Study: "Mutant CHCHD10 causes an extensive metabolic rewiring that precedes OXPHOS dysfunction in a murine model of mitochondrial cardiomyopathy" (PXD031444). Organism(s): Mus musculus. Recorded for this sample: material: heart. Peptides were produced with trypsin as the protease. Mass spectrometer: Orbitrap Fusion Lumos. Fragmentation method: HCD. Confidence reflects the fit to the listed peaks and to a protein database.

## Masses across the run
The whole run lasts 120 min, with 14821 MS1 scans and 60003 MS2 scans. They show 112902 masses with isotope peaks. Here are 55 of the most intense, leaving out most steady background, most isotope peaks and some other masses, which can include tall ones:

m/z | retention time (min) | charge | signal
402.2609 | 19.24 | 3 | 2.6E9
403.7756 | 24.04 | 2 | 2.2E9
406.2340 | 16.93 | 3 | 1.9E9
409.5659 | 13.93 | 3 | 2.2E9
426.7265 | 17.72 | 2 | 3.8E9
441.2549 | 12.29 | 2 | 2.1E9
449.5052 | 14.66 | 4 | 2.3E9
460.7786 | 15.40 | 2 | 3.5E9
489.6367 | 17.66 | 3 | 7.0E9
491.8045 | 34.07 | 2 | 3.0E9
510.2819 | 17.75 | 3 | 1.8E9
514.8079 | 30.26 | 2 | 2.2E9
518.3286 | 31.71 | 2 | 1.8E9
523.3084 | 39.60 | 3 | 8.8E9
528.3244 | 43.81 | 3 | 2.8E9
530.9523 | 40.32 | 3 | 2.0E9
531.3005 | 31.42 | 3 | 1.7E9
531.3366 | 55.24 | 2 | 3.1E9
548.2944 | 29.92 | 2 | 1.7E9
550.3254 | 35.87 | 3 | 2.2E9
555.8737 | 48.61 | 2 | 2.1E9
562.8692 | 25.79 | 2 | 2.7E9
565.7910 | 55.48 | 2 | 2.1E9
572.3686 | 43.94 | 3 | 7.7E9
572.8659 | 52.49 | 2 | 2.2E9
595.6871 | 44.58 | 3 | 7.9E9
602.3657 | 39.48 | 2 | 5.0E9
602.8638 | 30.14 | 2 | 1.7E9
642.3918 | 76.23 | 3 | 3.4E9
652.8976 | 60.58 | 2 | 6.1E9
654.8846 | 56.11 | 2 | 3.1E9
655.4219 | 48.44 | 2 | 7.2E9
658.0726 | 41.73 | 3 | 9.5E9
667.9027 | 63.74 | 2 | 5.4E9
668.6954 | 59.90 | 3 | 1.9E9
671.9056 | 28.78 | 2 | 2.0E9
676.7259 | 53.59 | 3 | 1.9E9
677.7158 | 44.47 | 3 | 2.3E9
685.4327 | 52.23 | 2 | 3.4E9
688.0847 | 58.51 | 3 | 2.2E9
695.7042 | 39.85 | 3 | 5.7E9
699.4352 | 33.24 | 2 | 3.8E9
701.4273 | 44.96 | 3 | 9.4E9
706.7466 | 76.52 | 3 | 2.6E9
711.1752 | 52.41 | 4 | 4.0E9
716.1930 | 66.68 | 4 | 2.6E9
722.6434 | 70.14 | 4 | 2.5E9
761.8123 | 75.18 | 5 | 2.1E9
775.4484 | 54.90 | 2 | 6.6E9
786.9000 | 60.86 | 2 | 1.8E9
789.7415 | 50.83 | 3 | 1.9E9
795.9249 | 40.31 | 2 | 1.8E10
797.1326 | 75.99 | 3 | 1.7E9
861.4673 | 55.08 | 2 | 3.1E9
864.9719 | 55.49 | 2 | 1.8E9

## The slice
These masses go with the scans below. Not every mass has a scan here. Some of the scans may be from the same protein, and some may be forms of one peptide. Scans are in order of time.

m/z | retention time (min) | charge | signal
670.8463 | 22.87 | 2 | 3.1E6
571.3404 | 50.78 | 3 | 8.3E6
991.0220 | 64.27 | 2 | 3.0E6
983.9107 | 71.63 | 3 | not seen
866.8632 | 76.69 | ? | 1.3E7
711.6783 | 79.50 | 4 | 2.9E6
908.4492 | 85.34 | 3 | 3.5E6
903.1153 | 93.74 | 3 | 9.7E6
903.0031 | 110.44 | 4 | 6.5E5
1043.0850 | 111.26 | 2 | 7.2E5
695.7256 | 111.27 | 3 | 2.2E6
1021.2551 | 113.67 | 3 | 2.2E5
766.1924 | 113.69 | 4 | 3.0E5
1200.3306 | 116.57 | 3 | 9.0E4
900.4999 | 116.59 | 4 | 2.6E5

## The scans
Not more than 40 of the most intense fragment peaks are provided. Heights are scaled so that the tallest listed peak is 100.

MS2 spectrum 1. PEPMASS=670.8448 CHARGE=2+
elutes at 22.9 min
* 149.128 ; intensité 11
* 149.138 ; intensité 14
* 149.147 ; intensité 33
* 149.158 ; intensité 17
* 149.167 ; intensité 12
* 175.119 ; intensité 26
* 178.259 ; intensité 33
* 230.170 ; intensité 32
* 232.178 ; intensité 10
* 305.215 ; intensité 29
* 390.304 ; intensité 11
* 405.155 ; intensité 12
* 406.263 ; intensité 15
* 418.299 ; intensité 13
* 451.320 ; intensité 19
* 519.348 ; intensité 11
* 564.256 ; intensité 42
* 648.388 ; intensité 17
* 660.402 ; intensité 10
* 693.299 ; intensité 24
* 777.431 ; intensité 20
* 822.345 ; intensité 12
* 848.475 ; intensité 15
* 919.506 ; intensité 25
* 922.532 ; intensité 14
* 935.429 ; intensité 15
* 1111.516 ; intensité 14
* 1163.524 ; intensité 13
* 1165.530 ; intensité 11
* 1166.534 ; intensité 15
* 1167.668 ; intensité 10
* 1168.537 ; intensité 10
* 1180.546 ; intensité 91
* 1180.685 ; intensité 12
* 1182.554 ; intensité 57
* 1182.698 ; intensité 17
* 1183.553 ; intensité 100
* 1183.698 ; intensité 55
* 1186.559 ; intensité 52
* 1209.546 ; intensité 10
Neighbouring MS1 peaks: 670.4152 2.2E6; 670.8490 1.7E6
Interpreted peaks: 175.119: y1, 305.215: whole tag, 405.155: y3-NH3, 406.263: b1, 519.348: b2, 564.256: y5, 648.388: b3, 693.299: y6, 777.431: b4, 822.345: y7, 848.475: b5, 919.506: b6, 935.429: y8
Best match: [TMTpro]-TIEEAAC[Carbamidomethyl]SR 99%
Source protein: Nestin (Nes, Q6P5H2)

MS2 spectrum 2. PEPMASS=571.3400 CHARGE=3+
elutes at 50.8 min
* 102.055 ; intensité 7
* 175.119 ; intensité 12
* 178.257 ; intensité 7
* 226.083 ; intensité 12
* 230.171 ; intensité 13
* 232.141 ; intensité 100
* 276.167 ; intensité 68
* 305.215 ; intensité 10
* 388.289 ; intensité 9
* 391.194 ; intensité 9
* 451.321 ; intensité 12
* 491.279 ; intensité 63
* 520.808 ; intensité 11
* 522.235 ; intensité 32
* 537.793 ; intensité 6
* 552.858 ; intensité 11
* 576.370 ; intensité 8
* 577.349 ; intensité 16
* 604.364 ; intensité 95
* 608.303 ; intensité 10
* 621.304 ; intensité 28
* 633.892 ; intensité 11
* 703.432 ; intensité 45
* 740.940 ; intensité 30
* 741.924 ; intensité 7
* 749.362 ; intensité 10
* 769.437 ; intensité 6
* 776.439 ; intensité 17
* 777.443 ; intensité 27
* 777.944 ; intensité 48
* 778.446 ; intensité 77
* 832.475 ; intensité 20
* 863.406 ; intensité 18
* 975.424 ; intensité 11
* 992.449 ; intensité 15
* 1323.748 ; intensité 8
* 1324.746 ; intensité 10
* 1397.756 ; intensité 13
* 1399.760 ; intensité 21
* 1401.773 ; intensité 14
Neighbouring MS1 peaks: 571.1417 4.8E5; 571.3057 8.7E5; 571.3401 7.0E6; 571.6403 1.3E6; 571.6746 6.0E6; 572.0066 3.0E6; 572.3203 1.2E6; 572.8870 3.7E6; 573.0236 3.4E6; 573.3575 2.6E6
Interpreted peaks: 175.119: y1, 232.141: y2, 305.215: whole tag, 520.808: b4++, 552.858: y7++, 577.349: b5++, 608.303: b3, 633.892: b6++, 740.940: b8++
Best match: [TMTpro]-GMDK[TMTpro]LIVDGR 99%
Source protein: T-complex protein 1 subunit eta (Cct7, P80313)

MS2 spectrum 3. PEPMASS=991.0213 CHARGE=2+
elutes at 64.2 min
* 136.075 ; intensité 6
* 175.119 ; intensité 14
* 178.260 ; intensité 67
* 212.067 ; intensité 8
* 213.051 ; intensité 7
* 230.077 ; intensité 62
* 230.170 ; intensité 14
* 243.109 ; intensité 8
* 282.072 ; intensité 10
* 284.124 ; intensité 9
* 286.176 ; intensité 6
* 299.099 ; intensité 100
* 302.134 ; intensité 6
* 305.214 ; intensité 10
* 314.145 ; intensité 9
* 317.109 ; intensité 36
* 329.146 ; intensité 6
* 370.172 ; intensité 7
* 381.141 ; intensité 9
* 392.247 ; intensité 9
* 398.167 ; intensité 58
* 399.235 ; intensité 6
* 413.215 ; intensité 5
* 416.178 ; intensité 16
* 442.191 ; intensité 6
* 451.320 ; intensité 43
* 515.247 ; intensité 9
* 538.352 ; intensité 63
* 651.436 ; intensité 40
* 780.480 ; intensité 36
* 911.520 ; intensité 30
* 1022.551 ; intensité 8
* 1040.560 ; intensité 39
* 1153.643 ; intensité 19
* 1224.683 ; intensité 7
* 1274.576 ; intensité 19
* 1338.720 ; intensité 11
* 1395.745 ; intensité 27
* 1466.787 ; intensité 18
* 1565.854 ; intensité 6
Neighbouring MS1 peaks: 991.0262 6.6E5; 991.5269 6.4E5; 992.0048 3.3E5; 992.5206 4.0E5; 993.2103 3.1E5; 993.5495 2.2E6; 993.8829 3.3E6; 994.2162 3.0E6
Interpreted peaks: 212.067: b2-H2O, 213.051: b2-NH3, 230.077: b2, 243.109: internal-AGGG, 284.124: internal-DSV-H2O, 286.176: internal-SVV, 299.099: b3-H2O, 302.134: internal-DSV, 305.214: whole tag, 317.109: b3, 398.167: b4-H2O, 416.178: b4, 451.320: y1, 515.247: b5, 538.352: y2, 651.436: y3, 780.480: y4, 911.520: y5, 1022.551: y6-H2O, 1040.560: y6, 1153.643: y7, 1224.683: y8, 1338.720: y10, 1395.745: y11, 1466.787: y12, 1565.854: y13
Best match: NDSVVAGGGAIEMELSK[TMTpro] 99%
Source protein: T-complex protein 1 subunit eta (Cct7, P80313)

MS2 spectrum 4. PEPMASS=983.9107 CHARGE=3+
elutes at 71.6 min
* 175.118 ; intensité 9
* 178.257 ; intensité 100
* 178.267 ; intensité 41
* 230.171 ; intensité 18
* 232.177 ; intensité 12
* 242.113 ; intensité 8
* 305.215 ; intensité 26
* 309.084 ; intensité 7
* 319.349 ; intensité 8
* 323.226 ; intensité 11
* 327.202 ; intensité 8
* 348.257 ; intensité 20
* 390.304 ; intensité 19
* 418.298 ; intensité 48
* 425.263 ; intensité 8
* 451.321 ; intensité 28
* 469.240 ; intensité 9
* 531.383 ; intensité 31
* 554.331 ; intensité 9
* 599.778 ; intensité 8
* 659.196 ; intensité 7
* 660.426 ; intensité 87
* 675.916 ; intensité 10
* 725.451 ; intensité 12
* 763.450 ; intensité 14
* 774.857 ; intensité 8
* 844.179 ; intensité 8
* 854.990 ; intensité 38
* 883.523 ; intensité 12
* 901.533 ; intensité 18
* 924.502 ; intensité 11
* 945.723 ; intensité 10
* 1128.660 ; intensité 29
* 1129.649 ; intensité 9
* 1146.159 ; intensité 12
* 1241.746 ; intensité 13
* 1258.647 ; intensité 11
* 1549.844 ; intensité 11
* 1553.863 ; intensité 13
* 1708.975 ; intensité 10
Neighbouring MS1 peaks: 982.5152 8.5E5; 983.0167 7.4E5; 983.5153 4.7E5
Interpreted peaks: 242.113: internal-PGS, 305.215: whole tag, 390.304: a1, 418.298: b1, 451.321: y1, 469.240: internal-PGSLGG, 531.383: b2, 660.426: b3, 854.990: y10++, 883.523: b6-H2O, 901.533: b6, 924.502: y5, 1128.660: b9, 1241.746: b10, 1708.975: y10
Best match: [TMTpro]-LLEPGSLGGIPSPAK[TMTpro]SEEQK[TMTpro] 90%
Source protein: Mitochondrial import inner membrane translocase subunit Tim22 (Timm22, Q9CQ85)

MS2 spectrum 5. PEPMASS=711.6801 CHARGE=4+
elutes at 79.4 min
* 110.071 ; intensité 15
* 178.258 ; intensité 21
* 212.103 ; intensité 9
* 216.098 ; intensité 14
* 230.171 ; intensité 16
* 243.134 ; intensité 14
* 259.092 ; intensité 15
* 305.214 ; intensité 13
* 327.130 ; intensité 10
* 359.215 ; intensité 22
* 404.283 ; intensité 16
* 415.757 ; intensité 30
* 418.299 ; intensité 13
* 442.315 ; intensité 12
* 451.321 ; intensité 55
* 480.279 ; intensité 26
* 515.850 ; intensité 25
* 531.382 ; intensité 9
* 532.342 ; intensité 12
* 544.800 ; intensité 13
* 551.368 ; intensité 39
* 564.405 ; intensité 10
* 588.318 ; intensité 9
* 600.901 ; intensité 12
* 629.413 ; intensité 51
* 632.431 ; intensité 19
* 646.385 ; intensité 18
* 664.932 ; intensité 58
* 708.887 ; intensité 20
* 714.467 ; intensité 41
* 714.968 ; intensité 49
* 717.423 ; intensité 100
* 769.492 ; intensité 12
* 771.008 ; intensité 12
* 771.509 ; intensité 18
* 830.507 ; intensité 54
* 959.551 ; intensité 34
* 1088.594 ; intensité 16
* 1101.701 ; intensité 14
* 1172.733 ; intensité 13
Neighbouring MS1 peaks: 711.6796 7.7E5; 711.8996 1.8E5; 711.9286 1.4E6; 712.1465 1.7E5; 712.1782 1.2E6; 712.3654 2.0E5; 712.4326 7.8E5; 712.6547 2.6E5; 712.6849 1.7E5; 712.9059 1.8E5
Interpreted peaks: 216.098: internal-SQ, 243.134: internal-LE, 259.092: internal-EE, 305.214: whole tag, 404.283: b1, 442.315: y2++, 451.321: y1, 515.850: y3++, 532.342: b2, 551.368: y4++, 600.901: y5++, 629.413: y6++, 646.385: b4, 664.932: y7++, 714.467: y8++, 714.968: y8++ 13C, 717.423: b5, 771.008: y9++, 771.509: y9++ 13C, 830.507: b6, 959.551: b7, 1088.594: b8
Best match: [TMTpro]-VQGGALEESQLVAGVAFK[TMTpro]K[TMTpro] 99%
Source protein: T-complex protein 1 subunit eta (Cct7, P80313)

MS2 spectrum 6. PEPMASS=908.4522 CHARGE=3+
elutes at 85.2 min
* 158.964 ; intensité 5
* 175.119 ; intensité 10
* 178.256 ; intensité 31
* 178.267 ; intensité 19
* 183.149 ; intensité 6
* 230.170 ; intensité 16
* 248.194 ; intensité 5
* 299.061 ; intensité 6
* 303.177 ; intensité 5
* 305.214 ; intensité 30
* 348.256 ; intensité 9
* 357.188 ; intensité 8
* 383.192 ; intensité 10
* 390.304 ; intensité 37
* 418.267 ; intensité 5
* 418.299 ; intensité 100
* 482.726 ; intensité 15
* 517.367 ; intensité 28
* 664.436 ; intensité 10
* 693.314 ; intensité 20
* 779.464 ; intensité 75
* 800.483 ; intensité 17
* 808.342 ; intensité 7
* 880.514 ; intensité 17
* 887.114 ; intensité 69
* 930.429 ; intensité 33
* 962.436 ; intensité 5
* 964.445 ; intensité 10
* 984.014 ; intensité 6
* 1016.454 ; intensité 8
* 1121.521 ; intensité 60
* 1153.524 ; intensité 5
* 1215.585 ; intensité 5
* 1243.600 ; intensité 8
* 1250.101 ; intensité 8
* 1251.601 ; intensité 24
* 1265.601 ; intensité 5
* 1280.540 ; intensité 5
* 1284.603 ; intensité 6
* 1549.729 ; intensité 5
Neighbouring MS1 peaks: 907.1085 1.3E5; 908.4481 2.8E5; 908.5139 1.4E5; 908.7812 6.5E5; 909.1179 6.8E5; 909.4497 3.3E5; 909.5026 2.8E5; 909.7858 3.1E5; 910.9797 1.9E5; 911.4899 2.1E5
Interpreted peaks: 175.119: y1, 303.177: y3, 305.214: whole tag, 383.192: internal-PIGD, 390.304: a1, 418.299: b1, 693.314: y6-CH4SO, 800.483: b5, 808.342: y7-CH4SO, 887.114: parent-CH4SO+++, 930.429: y16-CH4SO++, 962.436: y16++, 964.445: y8-CH4SO, 984.014: b15++, 1121.521: y20-CH4SO++, 1153.524: y20++
Best match: [TMTpro]-LPIGDVATQYFADRDM[Oxidation]FC[Carbamidomethyl]AGR 90%
Source protein: T-complex protein 1 subunit eta (Cct7, P80313)

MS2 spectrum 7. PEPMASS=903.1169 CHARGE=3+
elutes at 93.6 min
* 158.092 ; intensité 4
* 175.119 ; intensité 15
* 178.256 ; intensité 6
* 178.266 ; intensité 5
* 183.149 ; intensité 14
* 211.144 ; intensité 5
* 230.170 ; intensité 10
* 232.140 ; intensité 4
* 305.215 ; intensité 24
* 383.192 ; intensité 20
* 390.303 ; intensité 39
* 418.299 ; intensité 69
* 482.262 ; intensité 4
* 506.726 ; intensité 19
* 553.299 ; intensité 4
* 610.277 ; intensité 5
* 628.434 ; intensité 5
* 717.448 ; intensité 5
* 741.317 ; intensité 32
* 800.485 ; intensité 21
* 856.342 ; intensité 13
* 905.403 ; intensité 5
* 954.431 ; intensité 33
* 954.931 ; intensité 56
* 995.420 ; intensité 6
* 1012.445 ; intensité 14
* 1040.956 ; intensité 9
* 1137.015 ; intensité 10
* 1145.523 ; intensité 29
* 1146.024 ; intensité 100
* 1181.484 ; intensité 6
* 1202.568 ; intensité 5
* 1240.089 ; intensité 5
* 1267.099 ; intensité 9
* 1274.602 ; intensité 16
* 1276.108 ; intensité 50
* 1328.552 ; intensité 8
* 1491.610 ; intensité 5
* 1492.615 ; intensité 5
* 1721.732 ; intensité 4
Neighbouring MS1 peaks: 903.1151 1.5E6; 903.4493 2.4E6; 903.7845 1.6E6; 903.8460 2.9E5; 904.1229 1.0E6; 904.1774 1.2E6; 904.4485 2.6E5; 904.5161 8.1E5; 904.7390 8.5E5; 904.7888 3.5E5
Compared with scan 6, this peptide measures about 16.01 Da lighter. Recurring here: scan 6's b1, b5 and y1. Shifted by that mass, divided by the ion's charge: scan 6's y16++ to 954.431, y20++ to 1145.523.
Interpreted peaks: 158.092: y1-NH3, 175.119: y1, 183.149: internal-PI-CO, 211.144: internal-PI, 232.140: y2, 305.215: whole tag, 383.192: internal-PIGD, 390.303: a1, 418.299: b1, 482.262: internal-PIGDV, 506.726: y8++, 553.299: internal-PIGDVA, 610.277: y5, 628.434: b3, 741.317: y6, 800.485: b5, 856.342: y7, 954.431: y16++, 954.931: y16++ 13C, 995.420: y8-NH3, 1012.445: y8, 1137.015: y20-NH3++, 1145.523: y20++, 1181.484: y10-NH3, 1328.552: y11-NH3, 1491.610: y12-NH3, 1492.615: y12-NH3 13C
Best match: [TMTpro]-LPIGDVATQYFADRDMFC[Carbamidomethyl]AGR 90%
Source protein: T-complex protein 1 subunit eta (Cct7, P80313)

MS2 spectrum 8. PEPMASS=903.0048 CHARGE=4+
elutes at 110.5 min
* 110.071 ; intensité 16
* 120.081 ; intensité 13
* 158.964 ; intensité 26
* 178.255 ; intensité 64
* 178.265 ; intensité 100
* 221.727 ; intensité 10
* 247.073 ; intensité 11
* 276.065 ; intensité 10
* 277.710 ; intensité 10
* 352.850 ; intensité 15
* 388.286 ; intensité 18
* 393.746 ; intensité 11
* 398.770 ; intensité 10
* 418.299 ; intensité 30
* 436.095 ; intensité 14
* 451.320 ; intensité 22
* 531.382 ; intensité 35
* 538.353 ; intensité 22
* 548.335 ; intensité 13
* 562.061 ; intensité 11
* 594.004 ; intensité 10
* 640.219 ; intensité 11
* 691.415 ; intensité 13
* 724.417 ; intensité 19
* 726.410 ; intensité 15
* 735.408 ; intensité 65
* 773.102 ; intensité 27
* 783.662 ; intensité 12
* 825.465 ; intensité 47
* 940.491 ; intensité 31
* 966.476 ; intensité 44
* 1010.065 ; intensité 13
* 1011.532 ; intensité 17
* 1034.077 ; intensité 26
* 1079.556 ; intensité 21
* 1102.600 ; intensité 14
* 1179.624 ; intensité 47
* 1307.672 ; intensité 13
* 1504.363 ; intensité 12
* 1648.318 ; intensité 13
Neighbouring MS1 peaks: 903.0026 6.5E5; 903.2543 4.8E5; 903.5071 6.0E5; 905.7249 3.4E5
Interpreted peaks: 110.071: Imm-H, 276.065: internal-C[Carbamidomethyl]D, 418.299: b1, 436.095: internal-C[Carbamidomethyl]C[Carbamidomethyl]D, 451.320: y1, 531.382: b2, 538.353: y2, 548.335: internal-DK[TMTpro], 691.415: b3, 724.417: y4, 735.408: b13+++, 773.102: b14+++, 825.465: y5, 940.491: y6, 966.476: b5, 1011.532: y7, 1034.077: b12++, 1079.556: b6, 1102.600: b13++, 1179.624: y9, 1307.672: b8
Best match: [TMTpro]-LIC[Carbamidomethyl]C[Carbamidomethyl]DILDVLDK[TMTpro]HLIPAAN[Deamidated]TGESK[TMTpro] 99%
Source protein: 14-3-3 protein epsilon (Ywhae, P62259)

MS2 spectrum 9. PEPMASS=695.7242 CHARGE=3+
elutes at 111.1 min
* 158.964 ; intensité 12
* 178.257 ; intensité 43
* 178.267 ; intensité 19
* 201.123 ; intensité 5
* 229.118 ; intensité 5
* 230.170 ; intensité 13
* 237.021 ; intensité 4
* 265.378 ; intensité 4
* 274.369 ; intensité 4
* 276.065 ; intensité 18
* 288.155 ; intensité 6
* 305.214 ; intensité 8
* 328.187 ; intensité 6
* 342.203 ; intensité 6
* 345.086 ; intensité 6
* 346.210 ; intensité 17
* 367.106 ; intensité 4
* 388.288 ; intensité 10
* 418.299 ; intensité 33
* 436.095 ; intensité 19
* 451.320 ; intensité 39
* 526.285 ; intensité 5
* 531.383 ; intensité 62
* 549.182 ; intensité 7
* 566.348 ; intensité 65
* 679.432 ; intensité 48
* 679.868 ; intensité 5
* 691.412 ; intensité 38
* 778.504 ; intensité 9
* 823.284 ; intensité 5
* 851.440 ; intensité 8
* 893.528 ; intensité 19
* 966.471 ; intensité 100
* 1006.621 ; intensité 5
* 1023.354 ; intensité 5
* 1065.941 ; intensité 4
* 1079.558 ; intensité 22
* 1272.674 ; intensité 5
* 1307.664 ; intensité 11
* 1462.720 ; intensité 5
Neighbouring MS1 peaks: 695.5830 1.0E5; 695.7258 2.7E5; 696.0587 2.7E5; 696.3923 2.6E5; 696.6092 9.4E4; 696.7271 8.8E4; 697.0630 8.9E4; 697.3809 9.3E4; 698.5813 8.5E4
Compared with scan 8, the neutral mass is about 1523.84 Da lighter. The peaks in common include scan 8's b1, b2, b3, b5, b6, b8 and y1.
Interpreted peaks: 201.123: internal-DI-CO, 229.118: internal-DI, 276.065: internal-C[Carbamidomethyl]D, 305.214: whole tag, 328.187: internal-LDV, 342.203: internal-DIL, 418.299: b1, 436.095: internal-C[Carbamidomethyl]C[Carbamidomethyl]D, 451.320: y1, 531.383: b2, 549.182: internal-IC[Carbamidomethyl]C[Carbamidomethyl]D, 566.348: y2, 679.432: y3, 691.412: b3, 778.504: y4, 851.440: b4, 893.528: y5, 966.471: b5, 1006.621: y6, 1079.558: b6, 1307.664: b8
Best match: [TMTpro]-LIC[Carbamidomethyl]C[Carbamidomethyl]DILDVLDK[TMTpro] 99%
Source protein: 14-3-3 protein epsilon (Ywhae, P62259)

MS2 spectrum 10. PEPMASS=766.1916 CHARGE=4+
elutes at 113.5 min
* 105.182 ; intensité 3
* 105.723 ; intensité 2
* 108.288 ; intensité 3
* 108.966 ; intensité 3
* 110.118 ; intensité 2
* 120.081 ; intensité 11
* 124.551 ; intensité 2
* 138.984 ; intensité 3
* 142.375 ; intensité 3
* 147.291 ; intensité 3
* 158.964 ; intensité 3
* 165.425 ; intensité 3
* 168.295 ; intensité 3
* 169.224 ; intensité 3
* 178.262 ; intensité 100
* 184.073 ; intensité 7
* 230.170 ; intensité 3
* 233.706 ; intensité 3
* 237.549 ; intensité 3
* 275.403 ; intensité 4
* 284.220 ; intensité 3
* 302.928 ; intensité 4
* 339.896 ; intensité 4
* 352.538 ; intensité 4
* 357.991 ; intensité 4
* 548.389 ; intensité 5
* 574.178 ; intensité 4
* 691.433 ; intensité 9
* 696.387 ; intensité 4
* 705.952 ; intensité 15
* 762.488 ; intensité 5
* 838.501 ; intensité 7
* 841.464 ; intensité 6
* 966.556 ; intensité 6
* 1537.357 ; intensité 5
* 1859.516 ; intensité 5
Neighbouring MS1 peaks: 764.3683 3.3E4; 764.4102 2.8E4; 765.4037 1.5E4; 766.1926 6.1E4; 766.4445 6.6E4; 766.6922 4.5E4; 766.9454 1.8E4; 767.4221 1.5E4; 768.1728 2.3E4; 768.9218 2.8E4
Interpreted peaks: 120.081: Imm-F, 548.389: y4++, 691.433: b4, 705.952: y6++, 762.488: y7++, 838.501: b5, 966.556: b6
Best match: [TMTpro]-VSSIFQEEEGQIWELVK[TMTpro]K[TMTpro] 90%
Source protein: Nestin (Nes, Q6P5H2)

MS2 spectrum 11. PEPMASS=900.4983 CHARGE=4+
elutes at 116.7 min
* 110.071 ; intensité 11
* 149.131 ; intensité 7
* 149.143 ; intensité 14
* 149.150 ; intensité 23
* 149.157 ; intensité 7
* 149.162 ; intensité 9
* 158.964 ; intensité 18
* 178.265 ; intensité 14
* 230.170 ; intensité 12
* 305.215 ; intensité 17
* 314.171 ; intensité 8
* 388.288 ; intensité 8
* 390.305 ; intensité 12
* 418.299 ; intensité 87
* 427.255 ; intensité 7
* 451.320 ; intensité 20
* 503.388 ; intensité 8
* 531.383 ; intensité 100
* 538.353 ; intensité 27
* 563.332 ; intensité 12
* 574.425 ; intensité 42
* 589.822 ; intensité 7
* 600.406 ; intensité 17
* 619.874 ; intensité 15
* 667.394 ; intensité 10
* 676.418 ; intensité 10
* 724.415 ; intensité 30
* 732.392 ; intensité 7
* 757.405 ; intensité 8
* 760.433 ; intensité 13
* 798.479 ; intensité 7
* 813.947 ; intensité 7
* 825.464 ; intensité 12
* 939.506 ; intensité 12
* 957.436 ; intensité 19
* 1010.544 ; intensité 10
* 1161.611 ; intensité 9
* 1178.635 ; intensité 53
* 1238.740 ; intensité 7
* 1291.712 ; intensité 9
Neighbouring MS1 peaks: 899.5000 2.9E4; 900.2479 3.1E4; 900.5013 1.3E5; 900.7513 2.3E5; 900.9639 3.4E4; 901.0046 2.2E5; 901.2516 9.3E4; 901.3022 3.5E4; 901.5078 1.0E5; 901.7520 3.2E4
Compared with scan 8, the neutral mass is about 10.03 Da lighter. The peaks in common include scan 8's b1, b2, y1, y2, y4 and y5.
Interpreted peaks: 110.071: Imm-H, 305.215: whole tag, 390.305: a1, 418.299: b1, 451.320: y1, 503.388: a2, 531.383: b2, 538.353: y2, 589.822: y9++, 667.394: y3, 724.415: y4, 732.392: b13+++, 798.479: internal-LDK[TMTpro]H, 825.464: y5, 939.506: y6, 957.436: b5, 1010.544: y7, 1161.611: y9-NH3, 1178.635: y9, 1291.712: y10
Best match: [TMTpro]-LIC[Trioxidation]C[Carbamidomethyl]DILDVLDK[TMTpro]HLIPAANTGESK[TMTpro] 85%
Source protein: 14-3-3 protein epsilon (Ywhae, P62259)

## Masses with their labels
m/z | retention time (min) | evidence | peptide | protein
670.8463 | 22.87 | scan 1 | [TMTpro]-TIEEAAC[Carbamidomethyl]SR | Nes
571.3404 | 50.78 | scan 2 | [TMTpro]-GMDK[TMTpro]LIVDGR | Cct7
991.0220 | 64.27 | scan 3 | NDSVVAGGGAIEMELSK[TMTpro] | Cct7
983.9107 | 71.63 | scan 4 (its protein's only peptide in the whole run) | [TMTpro]-LLEPGSLGGIPSPAK[TMTpro]SEEQK[TMTpro] | Timm22 (rests on one peptide)
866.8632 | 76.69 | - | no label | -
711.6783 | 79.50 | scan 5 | [TMTpro]-VQGGALEESQLVAGVAFK[TMTpro]K[TMTpro] | Cct7
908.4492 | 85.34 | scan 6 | [TMTpro]-LPIGDVATQYFADRDM[Oxidation]FC[Carbamidomethyl]AGR | Cct7
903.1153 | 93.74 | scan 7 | [TMTpro]-LPIGDVATQYFADRDMFC[Carbamidomethyl]AGR | Cct7
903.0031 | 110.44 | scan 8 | [TMTpro]-LIC[Carbamidomethyl]C[Carbamidomethyl]DILDVLDK[TMTpro]HLIPAAN[Deamidated]TGESK[TMTpro] | Ywhae
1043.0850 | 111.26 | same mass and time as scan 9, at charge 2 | [TMTpro]-LIC[Carbamidomethyl]C[Carbamidomethyl]DILDVLDK[TMTpro] | Ywhae
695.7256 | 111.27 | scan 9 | [TMTpro]-LIC[Carbamidomethyl]C[Carbamidomethyl]DILDVLDK[TMTpro] | Ywhae
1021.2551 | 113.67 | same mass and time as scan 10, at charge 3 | [TMTpro]-VSSIFQEEEGQIWELVK[TMTpro]K[TMTpro] | Nes
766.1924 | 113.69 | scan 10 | [TMTpro]-VSSIFQEEEGQIWELVK[TMTpro]K[TMTpro] | Nes
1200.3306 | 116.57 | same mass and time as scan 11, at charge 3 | [TMTpro]-LIC[Trioxidation]C[Carbamidomethyl]DILDVLDK[TMTpro]HLIPAANTGESK[TMTpro] | Ywhae
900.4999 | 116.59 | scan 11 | [TMTpro]-LIC[Trioxidation]C[Carbamidomethyl]DILDVLDK[TMTpro]HLIPAANTGESK[TMTpro] | Ywhae

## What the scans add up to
- Scans 1 and 10: 2 peptides of Nestin (Nes, Q6P5H2). These scans cover residues 105-113 and 483-500 of its 1864 residues.
- Scans 2, 3, 5, 6 and 7: 4 peptides of T-complex protein 1 subunit eta (Cct7, P80313). These scans cover residues 44-53, 200-218, 293-313 and 402-418 of its 544 residues.
- Scans 8, 9 and 11: 2 peptides of 14-3-3 protein epsilon (Ywhae, P62259). These scans cover residues 95-118 of its 255 residues.